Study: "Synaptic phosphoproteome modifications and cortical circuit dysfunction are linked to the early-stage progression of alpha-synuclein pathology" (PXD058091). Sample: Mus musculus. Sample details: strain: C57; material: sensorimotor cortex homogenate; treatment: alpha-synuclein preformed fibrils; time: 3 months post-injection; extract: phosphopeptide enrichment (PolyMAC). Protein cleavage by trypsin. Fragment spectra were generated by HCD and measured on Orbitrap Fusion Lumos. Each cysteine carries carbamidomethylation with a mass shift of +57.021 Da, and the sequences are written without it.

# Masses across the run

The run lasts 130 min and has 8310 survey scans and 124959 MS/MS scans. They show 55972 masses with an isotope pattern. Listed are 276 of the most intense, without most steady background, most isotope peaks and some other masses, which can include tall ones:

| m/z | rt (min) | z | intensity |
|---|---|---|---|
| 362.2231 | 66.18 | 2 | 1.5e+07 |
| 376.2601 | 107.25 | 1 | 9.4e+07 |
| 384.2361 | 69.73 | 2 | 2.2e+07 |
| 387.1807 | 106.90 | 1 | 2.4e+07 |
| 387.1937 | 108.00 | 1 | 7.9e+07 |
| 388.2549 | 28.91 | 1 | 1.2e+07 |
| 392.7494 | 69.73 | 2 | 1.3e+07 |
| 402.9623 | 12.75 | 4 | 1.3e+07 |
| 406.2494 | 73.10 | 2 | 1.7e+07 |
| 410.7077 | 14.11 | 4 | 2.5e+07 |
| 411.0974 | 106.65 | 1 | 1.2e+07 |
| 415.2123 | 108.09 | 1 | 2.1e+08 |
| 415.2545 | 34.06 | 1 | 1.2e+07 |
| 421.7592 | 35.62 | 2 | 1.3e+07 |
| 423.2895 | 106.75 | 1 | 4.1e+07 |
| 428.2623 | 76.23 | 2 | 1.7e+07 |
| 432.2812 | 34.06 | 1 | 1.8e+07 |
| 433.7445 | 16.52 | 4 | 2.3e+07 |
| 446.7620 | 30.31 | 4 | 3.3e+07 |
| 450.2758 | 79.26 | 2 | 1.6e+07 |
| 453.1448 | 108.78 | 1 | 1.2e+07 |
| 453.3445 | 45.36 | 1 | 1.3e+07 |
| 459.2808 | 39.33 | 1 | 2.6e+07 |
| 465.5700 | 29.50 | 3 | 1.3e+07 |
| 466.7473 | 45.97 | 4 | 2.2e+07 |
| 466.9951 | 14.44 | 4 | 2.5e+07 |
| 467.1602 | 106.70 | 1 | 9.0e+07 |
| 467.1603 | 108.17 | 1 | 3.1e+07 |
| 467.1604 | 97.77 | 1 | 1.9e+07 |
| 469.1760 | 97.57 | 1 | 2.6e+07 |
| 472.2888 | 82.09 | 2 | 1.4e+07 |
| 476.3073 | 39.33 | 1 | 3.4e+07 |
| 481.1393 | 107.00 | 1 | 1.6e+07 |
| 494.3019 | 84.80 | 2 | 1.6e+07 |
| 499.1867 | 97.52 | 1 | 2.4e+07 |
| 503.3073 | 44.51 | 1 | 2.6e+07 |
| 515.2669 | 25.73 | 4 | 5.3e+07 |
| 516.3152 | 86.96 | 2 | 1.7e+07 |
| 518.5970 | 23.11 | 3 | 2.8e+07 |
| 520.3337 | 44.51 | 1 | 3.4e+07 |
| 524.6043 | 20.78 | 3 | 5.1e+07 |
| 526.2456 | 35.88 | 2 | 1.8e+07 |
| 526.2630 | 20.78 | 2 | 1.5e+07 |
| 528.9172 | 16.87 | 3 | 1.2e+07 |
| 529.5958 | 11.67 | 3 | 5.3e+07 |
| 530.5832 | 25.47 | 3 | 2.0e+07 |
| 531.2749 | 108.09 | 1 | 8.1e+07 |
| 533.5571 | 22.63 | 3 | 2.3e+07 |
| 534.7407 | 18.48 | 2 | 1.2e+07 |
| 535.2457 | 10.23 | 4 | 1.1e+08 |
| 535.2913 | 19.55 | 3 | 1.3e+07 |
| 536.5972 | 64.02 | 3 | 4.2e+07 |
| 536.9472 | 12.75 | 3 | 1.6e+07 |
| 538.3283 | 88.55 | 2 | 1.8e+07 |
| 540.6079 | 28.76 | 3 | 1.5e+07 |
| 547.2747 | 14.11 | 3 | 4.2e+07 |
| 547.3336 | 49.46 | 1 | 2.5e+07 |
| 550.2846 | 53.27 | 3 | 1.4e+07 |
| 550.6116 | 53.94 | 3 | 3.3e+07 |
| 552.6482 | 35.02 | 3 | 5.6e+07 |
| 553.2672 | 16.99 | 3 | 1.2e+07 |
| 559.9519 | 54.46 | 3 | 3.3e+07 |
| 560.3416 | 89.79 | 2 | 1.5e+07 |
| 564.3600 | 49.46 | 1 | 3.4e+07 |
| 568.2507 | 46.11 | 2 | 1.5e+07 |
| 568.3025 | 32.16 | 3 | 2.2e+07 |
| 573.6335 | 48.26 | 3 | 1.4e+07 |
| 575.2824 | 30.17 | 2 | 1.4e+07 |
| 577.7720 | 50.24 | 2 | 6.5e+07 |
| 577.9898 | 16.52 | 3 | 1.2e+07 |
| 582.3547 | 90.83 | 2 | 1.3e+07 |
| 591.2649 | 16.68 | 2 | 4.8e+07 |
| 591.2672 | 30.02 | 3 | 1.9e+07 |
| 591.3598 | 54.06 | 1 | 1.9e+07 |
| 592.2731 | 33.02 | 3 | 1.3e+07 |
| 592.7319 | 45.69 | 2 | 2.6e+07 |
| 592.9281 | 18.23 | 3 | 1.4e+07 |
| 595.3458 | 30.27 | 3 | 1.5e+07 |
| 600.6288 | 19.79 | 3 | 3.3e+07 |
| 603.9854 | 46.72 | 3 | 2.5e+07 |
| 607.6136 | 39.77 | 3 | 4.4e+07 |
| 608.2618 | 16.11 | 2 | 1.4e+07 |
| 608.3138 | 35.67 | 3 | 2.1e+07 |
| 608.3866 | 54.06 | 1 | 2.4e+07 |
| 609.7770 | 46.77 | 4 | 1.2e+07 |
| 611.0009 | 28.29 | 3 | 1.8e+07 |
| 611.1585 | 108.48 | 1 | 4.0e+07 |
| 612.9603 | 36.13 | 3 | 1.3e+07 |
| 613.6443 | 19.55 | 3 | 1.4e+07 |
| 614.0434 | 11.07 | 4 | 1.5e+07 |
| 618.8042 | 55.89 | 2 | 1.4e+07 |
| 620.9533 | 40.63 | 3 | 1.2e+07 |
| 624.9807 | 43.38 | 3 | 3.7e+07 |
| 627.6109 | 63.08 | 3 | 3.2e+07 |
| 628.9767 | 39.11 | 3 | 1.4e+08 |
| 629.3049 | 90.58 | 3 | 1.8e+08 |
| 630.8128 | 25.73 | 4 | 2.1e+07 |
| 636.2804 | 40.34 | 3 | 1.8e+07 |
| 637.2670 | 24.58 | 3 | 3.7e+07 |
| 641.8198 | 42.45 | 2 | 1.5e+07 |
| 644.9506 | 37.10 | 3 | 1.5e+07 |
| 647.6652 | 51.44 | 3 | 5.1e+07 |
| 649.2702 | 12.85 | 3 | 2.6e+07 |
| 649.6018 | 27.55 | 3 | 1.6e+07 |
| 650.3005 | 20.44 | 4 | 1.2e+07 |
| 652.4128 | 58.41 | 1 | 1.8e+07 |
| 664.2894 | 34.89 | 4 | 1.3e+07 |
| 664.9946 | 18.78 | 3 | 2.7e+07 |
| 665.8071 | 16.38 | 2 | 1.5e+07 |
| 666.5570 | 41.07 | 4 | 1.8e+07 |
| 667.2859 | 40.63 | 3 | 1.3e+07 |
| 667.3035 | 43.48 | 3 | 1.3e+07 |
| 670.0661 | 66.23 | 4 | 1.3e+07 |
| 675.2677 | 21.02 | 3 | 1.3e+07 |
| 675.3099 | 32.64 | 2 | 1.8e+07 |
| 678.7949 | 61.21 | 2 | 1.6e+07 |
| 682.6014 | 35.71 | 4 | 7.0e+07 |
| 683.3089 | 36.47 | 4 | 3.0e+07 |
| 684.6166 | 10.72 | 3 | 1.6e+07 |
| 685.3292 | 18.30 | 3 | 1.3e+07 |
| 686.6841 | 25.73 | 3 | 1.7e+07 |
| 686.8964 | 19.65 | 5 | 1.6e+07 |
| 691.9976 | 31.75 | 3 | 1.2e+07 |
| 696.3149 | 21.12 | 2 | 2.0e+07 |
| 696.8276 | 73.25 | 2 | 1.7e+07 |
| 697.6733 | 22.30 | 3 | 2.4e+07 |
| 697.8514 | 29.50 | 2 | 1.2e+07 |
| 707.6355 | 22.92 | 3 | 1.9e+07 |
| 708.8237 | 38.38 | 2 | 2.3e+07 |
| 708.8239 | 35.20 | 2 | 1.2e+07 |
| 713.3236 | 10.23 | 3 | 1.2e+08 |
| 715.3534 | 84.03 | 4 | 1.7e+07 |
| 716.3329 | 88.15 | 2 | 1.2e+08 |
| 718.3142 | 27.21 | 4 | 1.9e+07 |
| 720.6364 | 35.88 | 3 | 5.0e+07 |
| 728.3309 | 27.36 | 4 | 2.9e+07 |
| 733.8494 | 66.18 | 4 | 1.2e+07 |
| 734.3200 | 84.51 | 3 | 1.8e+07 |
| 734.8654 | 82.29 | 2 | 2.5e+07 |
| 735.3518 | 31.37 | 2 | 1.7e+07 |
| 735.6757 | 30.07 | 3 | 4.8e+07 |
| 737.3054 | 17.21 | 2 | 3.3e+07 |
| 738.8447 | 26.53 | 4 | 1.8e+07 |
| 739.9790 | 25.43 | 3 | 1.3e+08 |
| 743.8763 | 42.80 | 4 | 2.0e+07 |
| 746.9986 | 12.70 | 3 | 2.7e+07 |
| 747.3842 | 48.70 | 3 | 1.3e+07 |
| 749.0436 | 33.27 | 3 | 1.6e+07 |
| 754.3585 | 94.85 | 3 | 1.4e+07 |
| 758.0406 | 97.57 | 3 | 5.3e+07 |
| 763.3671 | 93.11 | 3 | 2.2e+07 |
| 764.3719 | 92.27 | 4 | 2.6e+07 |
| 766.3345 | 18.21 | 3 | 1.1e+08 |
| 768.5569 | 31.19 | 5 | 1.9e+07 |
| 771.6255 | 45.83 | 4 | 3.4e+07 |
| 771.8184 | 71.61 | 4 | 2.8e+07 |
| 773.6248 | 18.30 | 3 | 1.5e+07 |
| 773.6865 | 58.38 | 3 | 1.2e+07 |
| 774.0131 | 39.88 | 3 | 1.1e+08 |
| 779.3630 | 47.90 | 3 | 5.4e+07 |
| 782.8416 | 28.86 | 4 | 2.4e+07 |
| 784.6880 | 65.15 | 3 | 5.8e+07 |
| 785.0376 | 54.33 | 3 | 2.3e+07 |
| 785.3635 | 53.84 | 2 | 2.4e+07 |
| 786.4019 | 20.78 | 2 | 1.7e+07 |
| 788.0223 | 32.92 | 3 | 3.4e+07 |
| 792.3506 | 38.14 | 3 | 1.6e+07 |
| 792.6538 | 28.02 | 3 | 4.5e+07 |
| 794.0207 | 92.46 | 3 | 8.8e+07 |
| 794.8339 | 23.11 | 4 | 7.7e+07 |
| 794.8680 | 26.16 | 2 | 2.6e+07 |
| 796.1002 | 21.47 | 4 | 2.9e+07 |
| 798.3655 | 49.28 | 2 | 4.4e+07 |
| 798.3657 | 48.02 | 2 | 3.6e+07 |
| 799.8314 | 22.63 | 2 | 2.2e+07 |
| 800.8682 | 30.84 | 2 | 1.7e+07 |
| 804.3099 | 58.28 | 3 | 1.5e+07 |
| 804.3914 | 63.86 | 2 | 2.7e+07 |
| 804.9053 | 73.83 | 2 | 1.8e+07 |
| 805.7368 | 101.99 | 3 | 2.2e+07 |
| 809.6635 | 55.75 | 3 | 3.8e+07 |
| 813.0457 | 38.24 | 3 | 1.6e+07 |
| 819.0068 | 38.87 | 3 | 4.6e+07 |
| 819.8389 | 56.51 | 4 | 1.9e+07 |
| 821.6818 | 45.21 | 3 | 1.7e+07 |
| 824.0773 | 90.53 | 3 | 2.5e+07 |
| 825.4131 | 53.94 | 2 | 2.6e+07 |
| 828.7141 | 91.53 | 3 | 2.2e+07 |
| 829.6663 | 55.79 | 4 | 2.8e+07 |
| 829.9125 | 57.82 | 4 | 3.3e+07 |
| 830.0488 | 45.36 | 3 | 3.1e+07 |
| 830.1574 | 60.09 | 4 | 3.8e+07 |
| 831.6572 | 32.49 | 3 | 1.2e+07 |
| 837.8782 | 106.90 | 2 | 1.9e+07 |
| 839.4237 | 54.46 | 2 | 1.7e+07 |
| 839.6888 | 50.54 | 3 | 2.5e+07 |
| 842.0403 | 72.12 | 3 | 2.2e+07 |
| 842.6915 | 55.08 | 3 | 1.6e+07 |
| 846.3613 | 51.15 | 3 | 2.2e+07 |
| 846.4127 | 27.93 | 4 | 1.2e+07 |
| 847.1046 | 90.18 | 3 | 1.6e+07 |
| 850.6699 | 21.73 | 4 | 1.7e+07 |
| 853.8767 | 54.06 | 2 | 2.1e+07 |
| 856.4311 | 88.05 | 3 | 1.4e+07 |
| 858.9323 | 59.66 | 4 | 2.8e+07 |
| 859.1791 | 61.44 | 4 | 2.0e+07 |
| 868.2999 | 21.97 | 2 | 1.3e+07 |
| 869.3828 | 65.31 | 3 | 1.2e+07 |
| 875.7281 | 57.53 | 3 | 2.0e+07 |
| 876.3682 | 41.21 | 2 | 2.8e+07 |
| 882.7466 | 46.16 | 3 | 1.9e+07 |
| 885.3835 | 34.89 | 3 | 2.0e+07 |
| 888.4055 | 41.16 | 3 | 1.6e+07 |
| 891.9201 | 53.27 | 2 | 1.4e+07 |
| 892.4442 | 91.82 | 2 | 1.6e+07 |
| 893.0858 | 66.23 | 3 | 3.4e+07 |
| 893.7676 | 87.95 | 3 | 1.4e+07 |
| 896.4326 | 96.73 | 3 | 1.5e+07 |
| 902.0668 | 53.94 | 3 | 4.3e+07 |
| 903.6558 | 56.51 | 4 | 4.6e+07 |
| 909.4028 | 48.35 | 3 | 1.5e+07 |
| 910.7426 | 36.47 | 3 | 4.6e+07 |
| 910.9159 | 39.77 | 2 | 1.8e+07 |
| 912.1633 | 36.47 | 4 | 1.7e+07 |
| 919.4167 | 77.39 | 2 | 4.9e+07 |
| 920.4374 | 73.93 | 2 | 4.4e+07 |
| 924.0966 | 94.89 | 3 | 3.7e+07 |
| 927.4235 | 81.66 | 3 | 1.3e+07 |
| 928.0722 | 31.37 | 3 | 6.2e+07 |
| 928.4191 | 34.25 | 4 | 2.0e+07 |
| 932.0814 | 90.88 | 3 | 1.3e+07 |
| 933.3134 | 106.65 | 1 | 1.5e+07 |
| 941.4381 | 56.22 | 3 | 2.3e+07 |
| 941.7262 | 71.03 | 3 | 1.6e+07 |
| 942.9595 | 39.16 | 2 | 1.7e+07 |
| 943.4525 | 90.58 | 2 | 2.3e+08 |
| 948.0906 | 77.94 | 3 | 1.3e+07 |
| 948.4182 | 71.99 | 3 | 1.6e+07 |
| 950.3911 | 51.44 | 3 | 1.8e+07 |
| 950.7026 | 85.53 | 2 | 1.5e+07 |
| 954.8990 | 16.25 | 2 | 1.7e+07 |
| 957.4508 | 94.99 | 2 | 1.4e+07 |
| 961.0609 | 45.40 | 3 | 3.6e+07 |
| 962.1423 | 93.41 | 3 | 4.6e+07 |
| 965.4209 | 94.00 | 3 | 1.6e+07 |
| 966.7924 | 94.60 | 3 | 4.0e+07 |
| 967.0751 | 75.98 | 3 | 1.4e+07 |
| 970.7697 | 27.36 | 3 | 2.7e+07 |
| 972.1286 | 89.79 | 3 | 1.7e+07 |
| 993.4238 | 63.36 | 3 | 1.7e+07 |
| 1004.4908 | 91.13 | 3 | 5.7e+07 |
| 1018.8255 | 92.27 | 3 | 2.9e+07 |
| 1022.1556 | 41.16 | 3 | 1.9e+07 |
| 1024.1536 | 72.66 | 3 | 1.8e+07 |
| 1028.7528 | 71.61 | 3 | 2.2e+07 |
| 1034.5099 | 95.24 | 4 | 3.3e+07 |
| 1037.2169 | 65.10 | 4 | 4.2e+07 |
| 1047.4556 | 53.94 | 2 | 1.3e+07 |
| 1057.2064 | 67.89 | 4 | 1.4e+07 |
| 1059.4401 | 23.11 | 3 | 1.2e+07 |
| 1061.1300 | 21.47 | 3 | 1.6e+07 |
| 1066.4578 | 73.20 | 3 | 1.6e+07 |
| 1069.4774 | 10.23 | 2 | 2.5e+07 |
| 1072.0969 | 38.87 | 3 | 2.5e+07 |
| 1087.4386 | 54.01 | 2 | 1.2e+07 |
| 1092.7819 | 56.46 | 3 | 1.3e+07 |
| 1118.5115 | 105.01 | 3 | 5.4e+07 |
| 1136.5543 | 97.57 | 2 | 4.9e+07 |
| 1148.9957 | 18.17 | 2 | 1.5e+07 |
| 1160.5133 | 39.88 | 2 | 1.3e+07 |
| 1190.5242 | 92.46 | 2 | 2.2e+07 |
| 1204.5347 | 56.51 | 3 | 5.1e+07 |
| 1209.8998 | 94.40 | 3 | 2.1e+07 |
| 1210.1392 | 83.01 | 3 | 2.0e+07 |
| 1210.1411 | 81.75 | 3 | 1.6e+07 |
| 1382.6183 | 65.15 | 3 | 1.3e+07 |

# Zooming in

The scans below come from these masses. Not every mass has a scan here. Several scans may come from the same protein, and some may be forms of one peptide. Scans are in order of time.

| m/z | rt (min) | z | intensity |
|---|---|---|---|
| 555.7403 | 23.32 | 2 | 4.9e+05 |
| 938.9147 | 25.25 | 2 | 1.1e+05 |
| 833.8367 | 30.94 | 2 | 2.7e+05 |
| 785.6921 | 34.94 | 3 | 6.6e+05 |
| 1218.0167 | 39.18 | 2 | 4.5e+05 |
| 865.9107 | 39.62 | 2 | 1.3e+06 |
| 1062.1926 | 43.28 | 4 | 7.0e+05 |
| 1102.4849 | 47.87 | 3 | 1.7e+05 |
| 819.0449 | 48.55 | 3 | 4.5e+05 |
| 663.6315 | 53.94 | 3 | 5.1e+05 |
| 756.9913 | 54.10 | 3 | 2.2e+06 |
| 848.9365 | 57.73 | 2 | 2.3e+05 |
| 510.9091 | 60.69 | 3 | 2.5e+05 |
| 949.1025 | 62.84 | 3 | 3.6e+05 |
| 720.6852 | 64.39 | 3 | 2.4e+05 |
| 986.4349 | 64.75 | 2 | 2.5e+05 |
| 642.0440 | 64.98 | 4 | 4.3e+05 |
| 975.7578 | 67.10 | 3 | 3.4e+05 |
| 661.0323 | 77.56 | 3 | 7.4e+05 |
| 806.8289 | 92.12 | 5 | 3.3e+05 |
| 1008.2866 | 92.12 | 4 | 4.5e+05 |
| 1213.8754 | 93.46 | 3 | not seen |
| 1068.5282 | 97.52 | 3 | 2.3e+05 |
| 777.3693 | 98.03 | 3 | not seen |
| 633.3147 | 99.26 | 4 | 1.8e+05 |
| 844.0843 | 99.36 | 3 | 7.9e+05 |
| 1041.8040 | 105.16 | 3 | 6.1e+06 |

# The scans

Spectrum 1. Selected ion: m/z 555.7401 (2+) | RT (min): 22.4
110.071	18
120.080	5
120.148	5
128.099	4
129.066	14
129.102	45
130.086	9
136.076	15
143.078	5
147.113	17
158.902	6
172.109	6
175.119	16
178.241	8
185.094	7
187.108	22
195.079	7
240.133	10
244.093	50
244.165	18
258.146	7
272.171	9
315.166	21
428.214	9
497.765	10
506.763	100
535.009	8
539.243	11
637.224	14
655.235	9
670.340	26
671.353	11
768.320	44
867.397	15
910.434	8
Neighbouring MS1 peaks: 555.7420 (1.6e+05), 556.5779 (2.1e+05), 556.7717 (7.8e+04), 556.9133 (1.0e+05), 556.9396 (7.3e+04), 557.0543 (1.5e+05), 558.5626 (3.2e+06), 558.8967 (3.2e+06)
Interpreted peaks: 147.113 -> y(1) +K; 244.165 -> y(2) +P; 655.235 -> y(5) +EDS(+79.97); 768.320 -> y(6) +L; 867.397 -> y(7) +V; 129.066 -> b(2) +AG; 244.093 -> b(3) +D; 129.102 -> y(1)-H2O; 130.086 -> y(1)-NH3; 428.214 -> y(4)-H3PO4; 637.224 -> y(5)-H2O; 670.340 -> y(6)-H3PO4
Best match: AGDVLEDS(+79.97)PK 0.99
From: Hepatoma-derived growth factor (Hdgf, P51859)

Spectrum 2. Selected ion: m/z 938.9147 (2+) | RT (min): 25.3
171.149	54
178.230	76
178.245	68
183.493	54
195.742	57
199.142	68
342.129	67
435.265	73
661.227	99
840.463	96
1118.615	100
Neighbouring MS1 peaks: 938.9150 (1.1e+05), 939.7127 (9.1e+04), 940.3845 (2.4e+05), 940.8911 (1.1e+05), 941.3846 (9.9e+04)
Interpreted peaks: 661.227 -> y(6); 199.142 -> b(2) +VV; 435.265 -> b(4) +VH; 1118.615 -> b(10)-H3PO4; 171.149 -> a(2); 342.129 -> int(PED)
Best match: VVVHKETEIT(+79.97)PEDGED 0.45 / VVVHKET(+79.97)EITPEDGED 0.15
Localization is not certain.
From: Band 4.1-like protein 3 (Epb41l3, Q9WV92), if the peptide is right

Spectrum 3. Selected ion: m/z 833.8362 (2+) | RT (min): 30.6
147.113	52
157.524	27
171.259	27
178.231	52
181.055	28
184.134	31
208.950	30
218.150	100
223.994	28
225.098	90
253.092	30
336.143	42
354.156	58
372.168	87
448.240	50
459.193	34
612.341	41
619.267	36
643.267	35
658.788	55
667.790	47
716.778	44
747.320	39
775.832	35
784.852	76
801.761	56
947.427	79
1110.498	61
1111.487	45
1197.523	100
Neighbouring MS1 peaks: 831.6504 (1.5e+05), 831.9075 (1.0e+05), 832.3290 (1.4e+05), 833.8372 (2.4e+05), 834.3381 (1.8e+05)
Interpreted peaks: 147.113 -> y(1) +K; 218.150 -> y(2) +A; 448.240 -> y(4) +TE; 716.778 -> y(12)^2; 372.168 -> b(3) +FSH; 459.193 -> b(4) +S; 747.320 -> y(7)-H3PO4; 947.427 -> y(9)-H3PO4; 1110.498 -> y(10)-H3PO4; 1197.523 -> y(11)-H3PO4; 667.790 -> y(12)-H3PO4^2; 354.156 -> b(3)-H2O; 784.852 -> precursor-H3PO4^2; 225.098 -> int(SH)
Best match: FSHSYLSDS(+79.97)DTEAK 0.55 / FSHSYLS(+79.97)DSDTEAK 0.45
Localization is not certain.
From: Unconventional myosin-XVIIIa (Myo18a, Q9JMH9)

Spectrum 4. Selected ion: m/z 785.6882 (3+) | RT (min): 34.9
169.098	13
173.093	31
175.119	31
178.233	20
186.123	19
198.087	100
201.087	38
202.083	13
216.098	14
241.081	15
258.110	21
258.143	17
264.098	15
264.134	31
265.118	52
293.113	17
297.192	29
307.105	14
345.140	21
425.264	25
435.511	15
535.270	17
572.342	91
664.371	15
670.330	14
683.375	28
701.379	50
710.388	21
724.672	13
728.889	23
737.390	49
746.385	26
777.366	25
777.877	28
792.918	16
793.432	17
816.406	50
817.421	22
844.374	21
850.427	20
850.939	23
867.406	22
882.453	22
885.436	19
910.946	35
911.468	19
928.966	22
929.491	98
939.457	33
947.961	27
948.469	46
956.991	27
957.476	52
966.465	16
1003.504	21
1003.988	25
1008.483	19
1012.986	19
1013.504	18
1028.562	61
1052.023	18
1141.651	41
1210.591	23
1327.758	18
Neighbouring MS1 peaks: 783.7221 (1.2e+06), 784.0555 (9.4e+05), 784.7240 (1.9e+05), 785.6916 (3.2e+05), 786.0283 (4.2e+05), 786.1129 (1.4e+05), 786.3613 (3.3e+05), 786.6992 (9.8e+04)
Interpreted peaks: 572.342 -> y(5); 701.379 -> y(6) +E; 816.406 -> y(7) +D; 929.491 -> y(8) +I; 1028.562 -> y(9) +V; 1141.651 -> y(10) +L; 792.918 -> y(14)^2; 850.427 -> y(15)^2 +D; 216.098 -> b(3) +GSA; 345.140 -> b(4) +E; 258.143 -> y(2)-H2O; 683.375 -> y(6)-H2O; 911.468 -> y(8)-H2O; 885.436 -> y(16)-NH3^2; 956.991 -> y(18)-H3PO4^2; 198.087 -> b(3)-H2O; 258.110 -> int(AEG); 297.192 -> int(PAK)
Best match: GSAEGS(+79.97)SDEEGKLVIDEPAKEK 0.55 / GSAEGSS(+79.97)DEEGKLVIDEPAKEK 0.35
Localization is not certain.
From: Hepatoma-derived growth factor (Hdgf, P51859)

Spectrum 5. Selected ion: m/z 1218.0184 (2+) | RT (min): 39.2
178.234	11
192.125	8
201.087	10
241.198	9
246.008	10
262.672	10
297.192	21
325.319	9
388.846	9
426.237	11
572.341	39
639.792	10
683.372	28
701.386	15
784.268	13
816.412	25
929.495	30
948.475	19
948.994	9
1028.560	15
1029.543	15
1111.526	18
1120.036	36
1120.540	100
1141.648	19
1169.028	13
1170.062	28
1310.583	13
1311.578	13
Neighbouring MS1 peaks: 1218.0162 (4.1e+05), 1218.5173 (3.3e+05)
Interpreted peaks: 572.341 -> y(5); 701.386 -> y(6) +E; 816.412 -> y(7) +D; 929.495 -> y(8) +I; 1028.560 -> y(9) +V; 1141.648 -> y(10) +L; 683.372 -> y(6)-H2O; 1169.028 -> precursor-H3PO4^2; 297.192 -> int(PAK); 426.237 -> int(EPAK)
Best match: GS(+79.97)AEGSS(+79.97)DEEGKLVIDEPAKEK 0.35 / GS(+79.97)AEGS(+79.97)SDEEGKLVIDEPAKEK 0.30 / GSAEGS(+79.97)S(+79.97)DEEGKLVIDEPAKEK 0.25
Localization is not certain.
From: Hepatoma-derived growth factor (Hdgf, P51859)

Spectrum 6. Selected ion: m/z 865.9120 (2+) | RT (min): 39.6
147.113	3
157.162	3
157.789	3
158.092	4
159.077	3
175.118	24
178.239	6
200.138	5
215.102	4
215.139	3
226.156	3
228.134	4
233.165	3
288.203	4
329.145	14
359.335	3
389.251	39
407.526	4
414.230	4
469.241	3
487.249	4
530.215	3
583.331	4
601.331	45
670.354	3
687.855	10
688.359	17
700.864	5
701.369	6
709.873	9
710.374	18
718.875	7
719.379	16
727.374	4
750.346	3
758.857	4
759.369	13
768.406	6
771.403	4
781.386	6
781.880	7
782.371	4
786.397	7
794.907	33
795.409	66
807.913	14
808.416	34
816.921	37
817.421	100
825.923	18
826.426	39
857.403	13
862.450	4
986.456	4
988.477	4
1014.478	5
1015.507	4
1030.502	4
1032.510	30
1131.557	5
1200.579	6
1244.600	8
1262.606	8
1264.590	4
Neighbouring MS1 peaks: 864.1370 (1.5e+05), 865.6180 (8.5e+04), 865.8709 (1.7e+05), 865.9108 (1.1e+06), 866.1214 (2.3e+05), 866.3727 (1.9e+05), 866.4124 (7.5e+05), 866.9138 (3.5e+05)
Interpreted peaks: 175.118 -> y(1) +R; 288.203 -> y(2) +L; 389.251 -> y(3) +T; 601.331 -> y(5) +PD; 758.857 -> y(12)^2; 215.102 -> b(2) +VD; 329.145 -> b(3) +N; 862.450 -> b(7); 158.092 -> y(1)-NH3; 487.249 -> y(4)-NH3; 670.354 -> y(6)-H3PO4; 771.403 -> y(7)-H3PO4; 709.873 -> y(12)-H3PO4^2; 750.346 -> y(12)-NH3^2; 1032.510 -> b(9)-H3PO4; 1244.600 -> b(11)-H3PO4; 816.921 -> precursor-H3PO4^2; 857.403 -> precursor-NH3^2
Best match: VDNLTYRTS(+79.97)PDTLR 0.70 / VDNLTYRT(+79.97)SPDTLR 0.25
Localization is not certain.
From: Serine/arginine-rich splicing factor 2 (Srsf2, Q62093)

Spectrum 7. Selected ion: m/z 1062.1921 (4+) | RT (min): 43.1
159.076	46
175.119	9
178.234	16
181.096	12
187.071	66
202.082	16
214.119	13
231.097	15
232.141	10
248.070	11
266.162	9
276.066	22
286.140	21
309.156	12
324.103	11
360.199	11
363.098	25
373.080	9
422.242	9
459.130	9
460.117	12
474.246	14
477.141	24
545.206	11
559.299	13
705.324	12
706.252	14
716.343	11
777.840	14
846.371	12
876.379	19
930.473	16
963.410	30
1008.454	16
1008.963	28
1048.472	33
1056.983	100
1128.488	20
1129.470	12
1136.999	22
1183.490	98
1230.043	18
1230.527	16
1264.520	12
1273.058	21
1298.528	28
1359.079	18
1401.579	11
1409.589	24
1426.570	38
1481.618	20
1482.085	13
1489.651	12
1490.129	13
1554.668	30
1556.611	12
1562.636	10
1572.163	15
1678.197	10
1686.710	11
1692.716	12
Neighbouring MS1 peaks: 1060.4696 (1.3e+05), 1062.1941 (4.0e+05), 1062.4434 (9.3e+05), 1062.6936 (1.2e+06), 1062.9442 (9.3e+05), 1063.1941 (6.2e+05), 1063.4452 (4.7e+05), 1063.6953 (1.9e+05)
Interpreted peaks: 175.119 -> y(1) +R; 232.141 -> y(2) +G; 360.199 -> y(3) +Q; 474.246 -> y(4) +N; 716.343 -> y(6) +NQ; 876.379 -> y(7) +C; 963.410 -> y(8) +S; 1183.490 -> y(10) +GY; 1298.528 -> y(11) +D; 1426.570 -> y(12) +Q; 1554.668 -> y(13) +K; 777.840 -> y(13)^2; 846.371 -> y(14)^2 +H; 1008.454 -> y(17)^2 +PNL; 1056.983 -> y(18)^2 +P; 1136.999 -> y(19)^2 +C; 1273.058 -> y(22)^2 +SGQ; 1359.079 -> y(24)^2 +GD; 187.071 -> b(2) +DA; 286.140 -> b(3) +V; 1048.472 -> y(18)-NH3^2; 1128.488 -> y(19)-NH3^2; 1562.636 -> y(27)-NH3^2; 1401.579 -> b(25)-H2O^2; 159.076 -> a(2); 202.082 -> int(NS); 214.119 -> int(VN); 231.097 -> int(TE); 248.070 -> int(SC); 266.162 -> int(HK); 276.066 -> int(CD); 309.156 -> int(PPN); 324.103 -> int(YC); 363.098 -> int(SCD); 422.242 -> int(PPNL); 477.141 -> int(NSCD); 559.299 -> int(PPNLH); 1008.963 -> y(17)^2+i
Best match: DAVNSCDITEYCTGDSGQCPPNLHKQDGYSCNQNQGR 0.99
From: Disintegrin and metalloproteinase domain-containing protein 23 (Adam23, Q9R1V7)

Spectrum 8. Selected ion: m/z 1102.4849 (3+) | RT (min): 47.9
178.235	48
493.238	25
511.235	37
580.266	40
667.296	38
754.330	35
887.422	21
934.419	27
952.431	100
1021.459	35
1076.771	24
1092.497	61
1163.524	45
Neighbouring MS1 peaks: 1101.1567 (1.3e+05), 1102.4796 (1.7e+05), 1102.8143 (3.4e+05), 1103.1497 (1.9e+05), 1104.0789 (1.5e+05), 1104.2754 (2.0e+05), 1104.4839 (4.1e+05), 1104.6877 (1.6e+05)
Interpreted peaks: 493.238 -> y(5); 580.266 -> y(6) +S; 667.296 -> y(7) +S; 754.330 -> y(8) +S; 952.431 -> y(10) +PT; 887.422 -> b(10); 934.419 -> y(10)-H2O; 1021.459 -> y(11)-H3PO4; 1092.497 -> y(12)-H3PO4; 1163.524 -> y(13)-H3PO4
Best match: YGVGEAGPGVETGEAGLGGGSGGGAAAS(+79.97)PTSSSGSSSR 0.60
From: Histamine H3 receptor (Hrh3, P58406), if the peptide is right

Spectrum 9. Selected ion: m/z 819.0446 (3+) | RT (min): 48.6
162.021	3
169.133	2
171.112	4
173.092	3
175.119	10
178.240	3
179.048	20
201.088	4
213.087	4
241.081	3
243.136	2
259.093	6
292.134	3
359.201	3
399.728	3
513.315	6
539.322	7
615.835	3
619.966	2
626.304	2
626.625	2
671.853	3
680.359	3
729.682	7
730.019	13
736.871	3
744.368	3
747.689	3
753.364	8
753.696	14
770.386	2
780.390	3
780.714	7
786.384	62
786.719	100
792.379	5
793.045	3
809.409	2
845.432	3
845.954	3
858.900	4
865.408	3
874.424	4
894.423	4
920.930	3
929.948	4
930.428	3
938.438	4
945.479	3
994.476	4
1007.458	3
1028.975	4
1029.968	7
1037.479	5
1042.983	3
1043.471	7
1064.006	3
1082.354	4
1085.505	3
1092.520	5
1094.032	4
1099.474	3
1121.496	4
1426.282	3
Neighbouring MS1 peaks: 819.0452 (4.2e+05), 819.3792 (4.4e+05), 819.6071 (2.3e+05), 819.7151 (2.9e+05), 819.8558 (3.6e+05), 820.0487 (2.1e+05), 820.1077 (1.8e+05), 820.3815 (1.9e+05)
Interpreted peaks: 175.119 -> y(1) +R; 513.315 -> y(5); 399.728 -> y(7)^2 +RE; 615.835 -> y(10)^2 +RFE; 680.359 -> y(11)^2 +E; 809.409 -> y(13)^2 +EE; 938.438 -> y(15)^2 +EE; 171.112 -> b(2) +VA; 671.853 -> y(11)-NH3^2; 865.408 -> y(14)-NH3^2; 929.948 -> y(15)-NH3^2; 1037.479 -> y(17)-H3PO4^2; 1094.032 -> y(18)-H3PO4^2; 786.384 -> precursor-H3PO4^3; 786.719 -> precursor-H3PO4^3+i
Best match: VALS(+79.97)EEEEEERFEREPAVAR 0.90
From: Islet cell autoantigen 1-like protein (Ica1l, Q3TY65)

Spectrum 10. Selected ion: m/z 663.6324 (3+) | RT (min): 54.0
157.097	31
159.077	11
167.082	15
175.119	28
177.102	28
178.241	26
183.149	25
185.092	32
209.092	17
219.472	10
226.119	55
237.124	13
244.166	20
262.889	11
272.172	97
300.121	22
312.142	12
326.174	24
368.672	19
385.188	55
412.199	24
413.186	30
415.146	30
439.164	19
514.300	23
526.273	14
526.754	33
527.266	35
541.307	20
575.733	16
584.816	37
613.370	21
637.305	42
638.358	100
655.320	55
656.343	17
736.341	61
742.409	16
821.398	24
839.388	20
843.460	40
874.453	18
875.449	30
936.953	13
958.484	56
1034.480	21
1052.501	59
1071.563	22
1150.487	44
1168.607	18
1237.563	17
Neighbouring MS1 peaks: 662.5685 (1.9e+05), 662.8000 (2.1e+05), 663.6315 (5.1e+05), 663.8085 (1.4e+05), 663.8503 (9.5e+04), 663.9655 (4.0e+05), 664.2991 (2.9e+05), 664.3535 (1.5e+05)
Interpreted peaks: 175.119 -> y(1) +R; 272.172 -> y(2) +P; 439.164 -> y(3) +S(+79.97); 736.341 -> y(6) +PSL; 368.672 -> y(6)^2; 1150.487 -> y(10); 575.733 -> y(10)^2; 226.119 -> b(2) +QP; 527.266 -> b(5) +GFP; 655.320 -> b(6) +Q; 839.388 -> b(8) +PS; 541.307 -> y(5)-H3PO4; 638.358 -> y(6)-H3PO4; 1052.501 -> y(10)-H3PO4; 526.754 -> y(10)-H3PO4^2; 209.092 -> b(2)-NH3; 412.199 -> b(4)-H2O; 413.186 -> b(4)-NH3; 637.305 -> b(6)-H2O; 821.398 -> b(8)-H2O; 157.097 -> int(PS-CO); 167.082 -> int(PS-H2O); 185.092 -> int(PS); 300.121 -> int(PSD); 415.146 -> int(PSDD)
Best match: QPGFPQPSPSDDPSLS(+79.97)PR 0.98
From: Protein phosphatase 1 regulatory subunit 14A (Ppp1r14a, Q91VC7)

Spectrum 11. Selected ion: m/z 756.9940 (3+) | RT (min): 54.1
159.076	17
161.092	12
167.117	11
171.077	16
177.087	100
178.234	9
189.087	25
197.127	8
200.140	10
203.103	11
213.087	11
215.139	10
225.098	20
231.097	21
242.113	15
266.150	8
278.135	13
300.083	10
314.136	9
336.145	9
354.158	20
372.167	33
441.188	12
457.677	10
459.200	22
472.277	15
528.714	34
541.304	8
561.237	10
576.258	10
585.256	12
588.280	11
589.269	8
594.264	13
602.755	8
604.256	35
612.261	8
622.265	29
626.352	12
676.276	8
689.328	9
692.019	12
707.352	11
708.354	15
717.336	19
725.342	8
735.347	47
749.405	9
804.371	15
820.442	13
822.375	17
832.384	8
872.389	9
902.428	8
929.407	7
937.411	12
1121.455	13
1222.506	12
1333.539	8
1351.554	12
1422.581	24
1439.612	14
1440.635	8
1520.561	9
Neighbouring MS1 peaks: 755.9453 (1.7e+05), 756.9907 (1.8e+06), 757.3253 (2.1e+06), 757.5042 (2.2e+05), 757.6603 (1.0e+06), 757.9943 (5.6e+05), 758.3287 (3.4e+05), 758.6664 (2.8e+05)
Interpreted peaks: 177.087 -> y(2) +SA; 278.135 -> y(3) +T; 749.405 -> y(7); 820.442 -> y(8) +A; 372.167 -> b(3) +FSH; 459.200 -> b(4) +S; 622.265 -> b(5) +Y; 735.347 -> b(6) +L; 822.375 -> b(7) +S; 937.411 -> b(8) +D; 1520.561 -> b(13); 159.076 -> y(2)-H2O; 354.158 -> b(3)-H2O; 441.188 -> b(4)-H2O; 604.256 -> b(5)-H2O; 717.336 -> b(6)-H2O; 804.371 -> b(7)-H2O; 1121.455 -> b(10)-H3PO4; 561.237 -> b(10)-H3PO4^2; 1222.506 -> b(11)-H3PO4; 1351.554 -> b(12)-H3PO4; 676.276 -> b(12)-H3PO4^2; 1422.581 -> b(13)-H3PO4; 832.384 -> b(15)-H3PO4^2; 594.264 -> a(5); 707.352 -> a(6); 161.092 -> int(TS-CO); 171.077 -> int(TS-H2O); 189.087 -> int(TS); 197.127 -> int(LT-H2O); 200.140 -> int(AK); 203.103 -> int(TE-CO); 213.087 -> int(TE-H2O); 215.139 -> int(LT); 225.098 -> int(SH); 231.097 -> int(TE); 472.277 -> int(KLTE)
Best match: FSHSYLSDS(+79.97)DTEAKLTETSA 0.80 / FSHSYLSDSDT(+79.97)EAKLTETSA 0.15
Localization is not certain.
From: Unconventional myosin-XVIIIa (Myo18a, Q9JMH9)

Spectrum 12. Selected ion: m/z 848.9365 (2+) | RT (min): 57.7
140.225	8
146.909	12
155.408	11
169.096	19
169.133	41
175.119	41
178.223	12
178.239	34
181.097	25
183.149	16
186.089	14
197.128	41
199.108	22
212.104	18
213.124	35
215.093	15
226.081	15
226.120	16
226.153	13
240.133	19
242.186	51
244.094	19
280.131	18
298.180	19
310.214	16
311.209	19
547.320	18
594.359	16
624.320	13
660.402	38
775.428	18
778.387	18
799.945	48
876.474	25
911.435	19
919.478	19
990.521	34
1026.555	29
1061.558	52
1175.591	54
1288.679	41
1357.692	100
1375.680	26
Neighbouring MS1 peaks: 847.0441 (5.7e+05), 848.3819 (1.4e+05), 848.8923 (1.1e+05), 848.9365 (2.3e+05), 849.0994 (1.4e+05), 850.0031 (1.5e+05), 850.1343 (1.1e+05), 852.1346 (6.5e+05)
Interpreted peaks: 175.119 -> y(1) +R; 547.320 -> y(5); 660.402 -> y(6) +I; 775.428 -> y(7) +D; 876.474 -> y(8) +T; 990.521 -> y(9) +N; 1061.558 -> y(10) +A; 1175.591 -> y(11) +N; 1288.679 -> y(12) +L; 242.186 -> b(2) +LK; 1357.692 -> y(13)-H3PO4; 311.209 -> b(3)-H3PO4; 799.945 -> precursor-H3PO4^2; 186.089 -> int(NA)
Best match: LKS(+79.97)LNANTDITSLAR 0.99
From: Kinesin-associated protein 3 (Kifap3, P70188)

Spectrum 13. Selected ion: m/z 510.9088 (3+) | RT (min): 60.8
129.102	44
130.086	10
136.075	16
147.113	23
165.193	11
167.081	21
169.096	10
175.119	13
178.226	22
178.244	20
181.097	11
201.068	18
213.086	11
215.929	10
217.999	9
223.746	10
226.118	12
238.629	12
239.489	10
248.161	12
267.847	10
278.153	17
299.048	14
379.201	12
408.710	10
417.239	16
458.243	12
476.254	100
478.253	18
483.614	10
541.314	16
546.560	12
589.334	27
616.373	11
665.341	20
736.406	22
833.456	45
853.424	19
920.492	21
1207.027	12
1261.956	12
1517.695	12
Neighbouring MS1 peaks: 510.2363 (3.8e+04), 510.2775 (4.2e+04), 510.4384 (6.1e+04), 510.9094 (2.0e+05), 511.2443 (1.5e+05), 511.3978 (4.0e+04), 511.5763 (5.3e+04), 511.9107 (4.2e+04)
Interpreted peaks: 147.113 -> y(1) +K; 278.153 -> y(2) +M; 379.201 -> y(3) +T; 476.254 -> y(4) +P; 238.629 -> y(4)^2; 589.334 -> y(5) +L; 736.406 -> y(6) +F; 833.456 -> y(7) +P; 920.492 -> y(8) +S; 299.048 -> b(2) +MS(+79.97); 129.102 -> y(1)-H2O; 130.086 -> y(1)-NH3; 181.097 -> y(3)-H2O^2; 458.243 -> y(4)-H2O; 201.068 -> b(2)-H3PO4; 478.253 -> precursor-H3PO4^3
Best match: MS(+79.97)PSKSPFLPTMK 0.95
From: AT-rich interactive domain-containing protein 1B (Arid1b, E9Q4N7)

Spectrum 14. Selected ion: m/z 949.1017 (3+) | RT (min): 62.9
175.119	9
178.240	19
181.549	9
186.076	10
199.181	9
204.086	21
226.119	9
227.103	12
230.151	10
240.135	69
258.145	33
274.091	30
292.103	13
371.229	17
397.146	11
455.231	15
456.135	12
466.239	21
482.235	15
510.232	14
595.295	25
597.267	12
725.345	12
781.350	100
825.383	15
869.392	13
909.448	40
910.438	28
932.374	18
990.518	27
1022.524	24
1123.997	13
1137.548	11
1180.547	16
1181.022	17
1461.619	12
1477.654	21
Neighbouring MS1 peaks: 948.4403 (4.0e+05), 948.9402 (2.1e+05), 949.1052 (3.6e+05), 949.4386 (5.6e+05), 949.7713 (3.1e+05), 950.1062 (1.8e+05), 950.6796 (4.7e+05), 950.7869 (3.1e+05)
Interpreted peaks: 175.119 -> y(1) +R; 466.239 -> y(4) +GSF; 595.295 -> y(5) +E; 781.350 -> y(7) +GE; 909.448 -> y(8) +K; 455.231 -> y(8)^2; 1022.524 -> y(9) +L; 1137.548 -> y(10) +D; 1123.997 -> y(21)^2; 258.145 -> b(3) +GSI; 371.229 -> b(4) +I; 240.135 -> b(3)-H2O; 230.151 -> a(3); 397.146 -> int(DSGH)
Best match: GSIILDSGHLSTAS(+79.97)SSDDLKGEEGSFR 0.15 / GSIILDSGHLSTASS(+79.97)SDDLKGEEGSFR 0.15 / GSIILDSGHLSTASSS(+79.97)DDLKGEEGSFR 0.15 / GSIILDSGHLS(+79.97)TASSSDDLKGEEGSFR 0.15
Localization is not certain.
From: Unconventional myosin-XVIIIa (Myo18a, Q9JMH9), if the peptide is right

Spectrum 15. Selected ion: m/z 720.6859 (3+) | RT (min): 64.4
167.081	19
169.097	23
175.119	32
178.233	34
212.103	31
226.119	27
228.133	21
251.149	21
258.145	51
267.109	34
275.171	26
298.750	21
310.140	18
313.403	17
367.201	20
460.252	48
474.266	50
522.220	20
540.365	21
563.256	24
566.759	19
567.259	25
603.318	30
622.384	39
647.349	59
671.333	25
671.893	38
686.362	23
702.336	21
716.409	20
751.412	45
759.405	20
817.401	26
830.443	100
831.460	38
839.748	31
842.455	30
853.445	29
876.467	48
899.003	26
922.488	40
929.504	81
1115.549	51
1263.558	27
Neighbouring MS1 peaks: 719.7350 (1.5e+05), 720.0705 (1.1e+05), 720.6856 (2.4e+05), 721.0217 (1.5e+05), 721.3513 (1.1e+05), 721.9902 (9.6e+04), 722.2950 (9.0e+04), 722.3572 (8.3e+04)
Interpreted peaks: 275.171 -> y(2) +QK; 647.349 -> y(5) +SWV; 876.467 -> y(7) +TQ; 603.318 -> b(5); 716.409 -> b(6) +I; 830.443 -> b(8) +GG; 929.504 -> b(9) +V; 258.145 -> y(2)-NH3; 228.133 -> int(IGG)
Best match: KPTEFIGGVSS(+79.97)TTQSWVQK 0.45 / KPTEFIGGVS(+79.97)STTQSWVQK 0.30 / KPTEFIGGVSST(+79.97)TQSWVQK 0.10
Localization is not certain.
From: Band 4.1-like protein 3 (Epb41l3, Q9WV92)

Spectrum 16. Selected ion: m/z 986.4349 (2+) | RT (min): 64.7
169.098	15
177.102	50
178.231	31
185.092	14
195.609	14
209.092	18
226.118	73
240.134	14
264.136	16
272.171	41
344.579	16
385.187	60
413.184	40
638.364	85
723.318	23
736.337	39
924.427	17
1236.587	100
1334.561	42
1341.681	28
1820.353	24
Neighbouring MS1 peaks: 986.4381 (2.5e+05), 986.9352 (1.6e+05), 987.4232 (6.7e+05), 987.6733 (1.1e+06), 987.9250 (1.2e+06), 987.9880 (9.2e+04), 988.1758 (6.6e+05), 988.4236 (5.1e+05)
Against scan 10, the neutral mass is about 17.02 Da lighter. Recurring here: scan 10's y(2) and y(6). Moved by the same mass: scan 10's b(2) to 209.092.
Interpreted peaks: 272.171 -> y(2) +PR; 736.337 -> y(6); 1334.561 -> y(12); 209.092 -> b(2) +(-17.03)-QP; 413.184 -> b(4) +GF; 638.364 -> y(6)-H3PO4; 1236.587 -> y(12)-H3PO4; 385.187 -> a(4); 185.092 -> int(PS); 226.118 -> int(PQ)
Best match: (-17.03)-QPGFPQPSPSDDPSLS(+79.97)PR 0.80 / (-17.03)-QPGFPQPSPSDDPS(+79.97)LSPR 0.10
Localization is not certain.
From: Protein phosphatase 1 regulatory subunit 14A (Ppp1r14a, Q91VC7)

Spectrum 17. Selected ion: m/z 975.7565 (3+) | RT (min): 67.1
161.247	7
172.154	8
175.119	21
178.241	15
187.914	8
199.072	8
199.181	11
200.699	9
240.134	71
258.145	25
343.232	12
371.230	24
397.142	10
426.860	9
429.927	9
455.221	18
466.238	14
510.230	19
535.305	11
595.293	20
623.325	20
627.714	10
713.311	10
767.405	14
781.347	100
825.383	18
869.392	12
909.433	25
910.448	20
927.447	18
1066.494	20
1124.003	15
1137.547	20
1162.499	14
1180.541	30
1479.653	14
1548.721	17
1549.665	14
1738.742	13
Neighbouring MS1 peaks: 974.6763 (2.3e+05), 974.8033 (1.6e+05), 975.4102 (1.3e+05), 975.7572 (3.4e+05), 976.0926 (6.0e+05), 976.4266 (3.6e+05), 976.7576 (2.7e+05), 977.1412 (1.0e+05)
Interpreted peaks: 175.119 -> y(1) +R; 466.238 -> y(4) +GSF; 595.293 -> y(5) +E; 781.347 -> y(7) +GE; 909.433 -> y(8) +K; 455.221 -> y(8)^2; 1137.547 -> y(10) +DL; 258.145 -> b(3) +GSI; 371.230 -> b(4) +I; 240.134 -> b(3)-H2O; 343.232 -> a(4)
Best match: GSIILDS(+79.97)GHLSTAS(+79.97)SSDDLKGEEGSFR 0.10 / GSIILDS(+79.97)GHLSTASS(+79.97)SDDLKGEEGSFR 0.10 / GSIILDS(+79.97)GHLS(+79.97)TASSSDDLKGEEGSFR 0.10 / GSIILDSGHLSTAS(+79.97)S(+79.97)SDDLKGEEGSFR 0.05
Localization is not certain.
From: Unconventional myosin-XVIIIa (Myo18a, Q9JMH9), if the peptide is right

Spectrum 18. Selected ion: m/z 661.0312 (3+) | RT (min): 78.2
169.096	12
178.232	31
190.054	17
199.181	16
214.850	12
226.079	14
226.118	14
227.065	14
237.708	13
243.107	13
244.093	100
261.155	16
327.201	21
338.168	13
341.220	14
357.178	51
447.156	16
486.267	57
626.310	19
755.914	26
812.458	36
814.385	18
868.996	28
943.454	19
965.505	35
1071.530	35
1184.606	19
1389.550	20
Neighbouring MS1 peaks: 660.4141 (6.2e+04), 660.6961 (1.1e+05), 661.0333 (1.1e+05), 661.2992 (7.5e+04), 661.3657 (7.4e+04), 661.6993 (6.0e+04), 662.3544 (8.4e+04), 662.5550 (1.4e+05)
Interpreted peaks: 261.155 -> y(2) +NK; 486.267 -> y(4) +PQ; 943.454 -> y(8); 1071.530 -> y(9) +K; 755.914 -> y(13)^2; 812.458 -> y(14)^2 +I; 868.996 -> y(15)^2 +L; 244.093 -> b(2) +DQ; 357.178 -> b(3) +L; 226.079 -> b(2)-H2O; 227.065 -> b(2)-NH3; 169.096 -> int(AP); 226.118 -> int(PQ); 243.107 -> int(QN); 327.201 -> int(IVN); 341.220 -> int(NLL)
Best match: DQLIVNLLKEEQAPQNK at M+1 0.90
From: L-lactate dehydrogenase A chain (Ldha, P06151)

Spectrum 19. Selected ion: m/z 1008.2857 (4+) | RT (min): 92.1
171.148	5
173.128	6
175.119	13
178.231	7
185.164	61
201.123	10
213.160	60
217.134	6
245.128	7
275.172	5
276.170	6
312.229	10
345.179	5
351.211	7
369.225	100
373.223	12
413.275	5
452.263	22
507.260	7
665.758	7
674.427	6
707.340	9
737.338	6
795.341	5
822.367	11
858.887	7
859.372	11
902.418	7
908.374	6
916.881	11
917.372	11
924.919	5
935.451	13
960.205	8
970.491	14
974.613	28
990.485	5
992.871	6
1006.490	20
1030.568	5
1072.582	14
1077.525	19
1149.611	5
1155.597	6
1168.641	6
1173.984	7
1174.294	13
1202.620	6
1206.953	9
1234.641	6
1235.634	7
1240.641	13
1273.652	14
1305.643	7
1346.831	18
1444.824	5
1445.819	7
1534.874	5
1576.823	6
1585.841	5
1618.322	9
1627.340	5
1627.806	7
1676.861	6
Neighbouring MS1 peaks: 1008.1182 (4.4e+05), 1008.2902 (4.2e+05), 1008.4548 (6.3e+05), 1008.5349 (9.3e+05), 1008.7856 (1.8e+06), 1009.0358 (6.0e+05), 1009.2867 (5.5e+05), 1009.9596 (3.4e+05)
Interpreted peaks: 175.119 -> y(1) +R; 369.225 -> y(3) +PP; 1072.582 -> y(9); 1444.824 -> y(12) +PFK; 1149.611 -> y(30)^3; 213.160 -> b(2) +IV; 312.229 -> b(3) +V; 413.275 -> b(4) +T; 1676.861 -> b(31)^2; 351.211 -> y(3)-H2O; 452.263 -> y(4)-H3PO4; 974.613 -> y(9)-H3PO4; 1346.831 -> y(12)-H3PO4; 1234.641 -> b(23)-NH3^2; 185.164 -> a(2); 173.128 -> int(VT-CO); 201.123 -> int(VT); 217.134 -> int(PF-CO); 245.128 -> int(PF); 276.170 -> int(FK); 373.223 -> int(PFK); 1445.819 -> y(12)+i
Best match: IVVTGNNEDISFSRPADLDLIQSTPFKPLALKT(+79.97)PPR 0.90
From: Mitochondrial fission factor (Mff, Q6PCP5)

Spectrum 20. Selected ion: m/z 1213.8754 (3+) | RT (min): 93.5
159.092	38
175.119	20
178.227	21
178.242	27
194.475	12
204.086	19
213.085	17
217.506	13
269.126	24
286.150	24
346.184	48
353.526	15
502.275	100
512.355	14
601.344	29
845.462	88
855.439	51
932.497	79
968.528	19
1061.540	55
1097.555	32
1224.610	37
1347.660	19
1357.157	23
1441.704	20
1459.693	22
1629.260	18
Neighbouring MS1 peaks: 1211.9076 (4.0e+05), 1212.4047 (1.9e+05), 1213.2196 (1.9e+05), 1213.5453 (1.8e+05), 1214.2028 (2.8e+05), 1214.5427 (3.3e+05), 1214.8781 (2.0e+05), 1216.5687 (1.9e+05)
Interpreted peaks: 175.119 -> y(1) +R; 346.184 -> y(3) +GN; 502.275 -> y(5) +GV; 601.344 -> y(6) +V; 845.462 -> y(8) +PF; 932.497 -> y(9) +S; 1061.540 -> y(10) +E; 1224.610 -> y(11) +Y; 286.150 -> b(2) +ER; 855.439 -> b(7); 968.528 -> b(8) +L; 1097.555 -> b(9) +E; 269.126 -> b(2)-NH3; 1441.704 -> b(12)-H2O
Best match: ERPPFIDLETFNAGS(+79.97)DAGSDSEYESPFVGVGNR 0.25 / ERPPFIDLETFNAGSDAGS(+79.97)DSEYESPFVGVGNR 0.25 / ERPPFIDLET(+79.97)FNAGSDAGSDSEYESPFVGVGNR 0.20 / ERPPFIDLETFNAGSDAGSDS(+79.97)EYESPFVGVGNR 0.20
Localization is not certain.
From: Zinc transporter ZIP3 (Slc39a3, Q99K24)

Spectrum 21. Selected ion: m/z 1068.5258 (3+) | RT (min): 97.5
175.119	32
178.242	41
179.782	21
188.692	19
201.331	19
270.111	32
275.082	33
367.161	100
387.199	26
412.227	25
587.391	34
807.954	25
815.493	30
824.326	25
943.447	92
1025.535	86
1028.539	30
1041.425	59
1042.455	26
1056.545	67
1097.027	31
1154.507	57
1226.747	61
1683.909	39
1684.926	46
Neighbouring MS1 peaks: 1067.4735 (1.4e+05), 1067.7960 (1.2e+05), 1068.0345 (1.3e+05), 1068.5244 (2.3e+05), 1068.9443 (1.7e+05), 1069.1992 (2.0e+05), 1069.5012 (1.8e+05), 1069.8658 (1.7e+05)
Interpreted peaks: 175.119 -> y(1) +R; 587.391 -> y(5); 815.493 -> y(7) +LD; 1226.747 -> y(11); 1683.909 -> y(15); 1025.535 -> y(19)^2; 1041.425 -> b(9); 1154.507 -> b(10) +L; 412.227 -> b(4)-H3PO4; 943.447 -> b(9)-H3PO4; 270.111 -> int(PGD); 367.161 -> int(PPGD); 1684.926 -> y(15)+i
Best match: RVS(+79.97)SSSELDLPPGDPCEAGLLQLDVSLLR 0.25 / RVSS(+79.97)SSELDLPPGDPCEAGLLQLDVSLLR 0.25 / RVSSSS(+79.97)ELDLPPGDPCEAGLLQLDVSLLR 0.20 / RVSSS(+79.97)SELDLPPGDPCEAGLLQLDVSLLR 0.20
Localization is not certain.
From: Unconventional myosin-XVIIIa (Myo18a, Q9JMH9)

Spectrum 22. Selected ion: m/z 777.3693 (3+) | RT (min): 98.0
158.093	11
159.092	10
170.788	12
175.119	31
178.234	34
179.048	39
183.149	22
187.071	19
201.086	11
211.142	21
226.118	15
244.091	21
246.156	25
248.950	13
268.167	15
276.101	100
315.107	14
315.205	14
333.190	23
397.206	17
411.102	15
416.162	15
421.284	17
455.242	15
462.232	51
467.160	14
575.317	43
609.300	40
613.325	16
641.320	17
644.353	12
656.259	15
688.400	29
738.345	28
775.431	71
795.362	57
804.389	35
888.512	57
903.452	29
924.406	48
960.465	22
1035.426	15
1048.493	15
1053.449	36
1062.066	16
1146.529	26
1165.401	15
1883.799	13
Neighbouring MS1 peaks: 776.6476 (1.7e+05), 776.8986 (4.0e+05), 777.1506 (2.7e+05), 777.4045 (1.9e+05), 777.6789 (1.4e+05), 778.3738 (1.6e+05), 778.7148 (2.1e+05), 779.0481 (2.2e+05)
Interpreted peaks: 175.119 -> y(1) +R; 246.156 -> y(2) +A; 333.190 -> y(3) +S; 462.232 -> y(4) +E; 575.317 -> y(5) +L; 688.400 -> y(6) +L; 775.431 -> y(7) +S; 888.512 -> y(8) +L; 158.093 -> y(1)-NH3; 656.259 -> b(12)-H2O^2
Best match: QS(+79.97)SGEKLMDGSEILSLLESAR 0.40 / QSS(+79.97)GEKLMDGSEILSLLESAR 0.30 / QSSGEKLMDGS(+79.97)EILSLLESAR 0.20
Localization is not certain.
From: Band 4.1-like protein 3 (Epb41l3, Q9WV92)
Another precursor seems to contribute: AFVHWYVGEGMEEGEFSEAR (3+), giving 455.242 -> b(4); 609.300 -> y(5); 641.320 -> b(5); 738.345 -> y(6); 795.362 -> y(7); 804.389 -> b(6); 903.452 -> b(7); 924.406 -> y(8); 1053.449 -> y(9)

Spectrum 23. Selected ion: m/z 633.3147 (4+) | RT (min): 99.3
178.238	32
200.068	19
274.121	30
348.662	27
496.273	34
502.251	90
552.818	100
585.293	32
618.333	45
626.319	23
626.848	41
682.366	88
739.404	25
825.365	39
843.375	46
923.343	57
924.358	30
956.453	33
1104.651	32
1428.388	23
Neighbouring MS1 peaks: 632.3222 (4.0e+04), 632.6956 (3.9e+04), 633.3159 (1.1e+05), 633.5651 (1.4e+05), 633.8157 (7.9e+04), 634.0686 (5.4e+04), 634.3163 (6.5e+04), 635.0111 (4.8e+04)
Interpreted peaks: 502.251 -> y(4); 274.121 -> b(2) +IC; 496.273 -> b(8)^2; 552.818 -> b(9)^2 +I; 618.333 -> b(10)^2 +M; 682.366 -> b(11)^2 +Q; 585.293 -> y(5)-H3PO4; 843.375 -> y(7)-H3PO4; 923.343 -> y(7)-H2O; 956.453 -> y(8)-H3PO4
Best match: ICKPLHELIMQLLEET(+79.97)PEEK 0.90
From: Platelet-activating factor acetylhydrolase IB subunit alpha2 (Pafah1b2, Q61206)

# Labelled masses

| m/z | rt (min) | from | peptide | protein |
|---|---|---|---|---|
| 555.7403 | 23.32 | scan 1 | AGDVLEDS(+79.97)PK | Hdgf |
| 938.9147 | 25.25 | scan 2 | VVVHKETEIT(+79.97)PEDGED (only a guess) | Epb41l3, if the peptide is right |
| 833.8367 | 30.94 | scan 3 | FSHSYLSDS(+79.97)DTEAK (site uncertain) | Myo18a |
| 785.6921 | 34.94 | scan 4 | GSAEGS(+79.97)SDEEGKLVIDEPAKEK (site uncertain) | Hdgf |
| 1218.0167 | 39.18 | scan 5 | GS(+79.97)AEGSS(+79.97)DEEGKLVIDEPAKEK (site uncertain) | Hdgf |
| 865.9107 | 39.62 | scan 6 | VDNLTYRTS(+79.97)PDTLR (site uncertain) | Srsf2 |
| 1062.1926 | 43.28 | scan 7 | DAVNSCDITEYCTGDSGQCPPNLHKQDGYSCNQNQGR | Adam23 |
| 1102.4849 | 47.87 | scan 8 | YGVGEAGPGVETGEAGLGGGSGGGAAAS(+79.97)PTSSSGSSSR (uncertain) | Hrh3, if the peptide is right |
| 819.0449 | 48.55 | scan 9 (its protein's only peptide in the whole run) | VALS(+79.97)EEEEEERFEREPAVAR | Ica1l (rests on one peptide) |
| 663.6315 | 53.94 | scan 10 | QPGFPQPSPSDDPSLS(+79.97)PR | Ppp1r14a |
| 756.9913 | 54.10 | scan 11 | FSHSYLSDS(+79.97)DTEAKLTETSA (site uncertain) | Myo18a |
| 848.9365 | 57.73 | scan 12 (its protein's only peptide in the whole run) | LKS(+79.97)LNANTDITSLAR | Kifap3 (rests on one peptide) |
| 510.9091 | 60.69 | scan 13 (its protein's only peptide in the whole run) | MS(+79.97)PSKSPFLPTMK | Arid1b (rests on one peptide) |
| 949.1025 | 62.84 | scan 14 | GSIILDSGHLSTAS(+79.97)SSDDLKGEEGSFR (only a guess) | Myo18a, if the peptide is right |
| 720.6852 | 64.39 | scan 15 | KPTEFIGGVSS(+79.97)TTQSWVQK (site uncertain) | Epb41l3 |
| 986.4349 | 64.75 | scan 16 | (-17.03)-QPGFPQPSPSDDPSLS(+79.97)PR (site uncertain) | Ppp1r14a |
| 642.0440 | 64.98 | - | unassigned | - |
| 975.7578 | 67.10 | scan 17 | GSIILDS(+79.97)GHLSTAS(+79.97)SSDDLKGEEGSFR (only a guess) | Myo18a, if the peptide is right |
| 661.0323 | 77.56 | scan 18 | DQLIVNLLKEEQAPQNK at M+1 | Ldha |
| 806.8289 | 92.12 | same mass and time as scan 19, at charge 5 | IVVTGNNEDISFSRPADLDLIQSTPFKPLALKT(+79.97)PPR | Mff |
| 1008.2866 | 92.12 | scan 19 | IVVTGNNEDISFSRPADLDLIQSTPFKPLALKT(+79.97)PPR | Mff |
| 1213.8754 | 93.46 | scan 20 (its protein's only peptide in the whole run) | ERPPFIDLETFNAGS(+79.97)DAGSDSEYESPFVGVGNR (site uncertain) | Slc39a3 (rests on one peptide) |
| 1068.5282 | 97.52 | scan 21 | RVS(+79.97)SSSELDLPPGDPCEAGLLQLDVSLLR (site uncertain) | Myo18a |
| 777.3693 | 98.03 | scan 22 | QS(+79.97)SGEKLMDGSEILSLLESAR (site uncertain) | Epb41l3 |
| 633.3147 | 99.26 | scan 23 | ICKPLHELIMQLLEET(+79.97)PEEK | Pafah1b2 |
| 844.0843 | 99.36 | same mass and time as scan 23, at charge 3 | ICKPLHELIMQLLEET(+79.97)PEEK | Pafah1b2 |
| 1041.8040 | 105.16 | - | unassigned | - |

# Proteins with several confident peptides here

- Scans 1, 4 and 5: 2 peptides of Hepatoma-derived growth factor (Hdgf, P51859). These scans cover residues 127-148 and 158-167 of its 237 residues.
- Scans 3, 11 and 21: 3 peptides of Unconventional myosin-XVIIIa (Myo18a, Q9JMH9). These scans cover residues 1061-1089 and 2031-2050 of its 2050 residues. Scans 14 and 17 may belong here too.
- Scans 15 and 22: 2 peptides of Band 4.1-like protein 3 (Epb41l3, Q9WV92). These scans cover residues 625-664 of its 929 residues. Scan 2 may belong here too.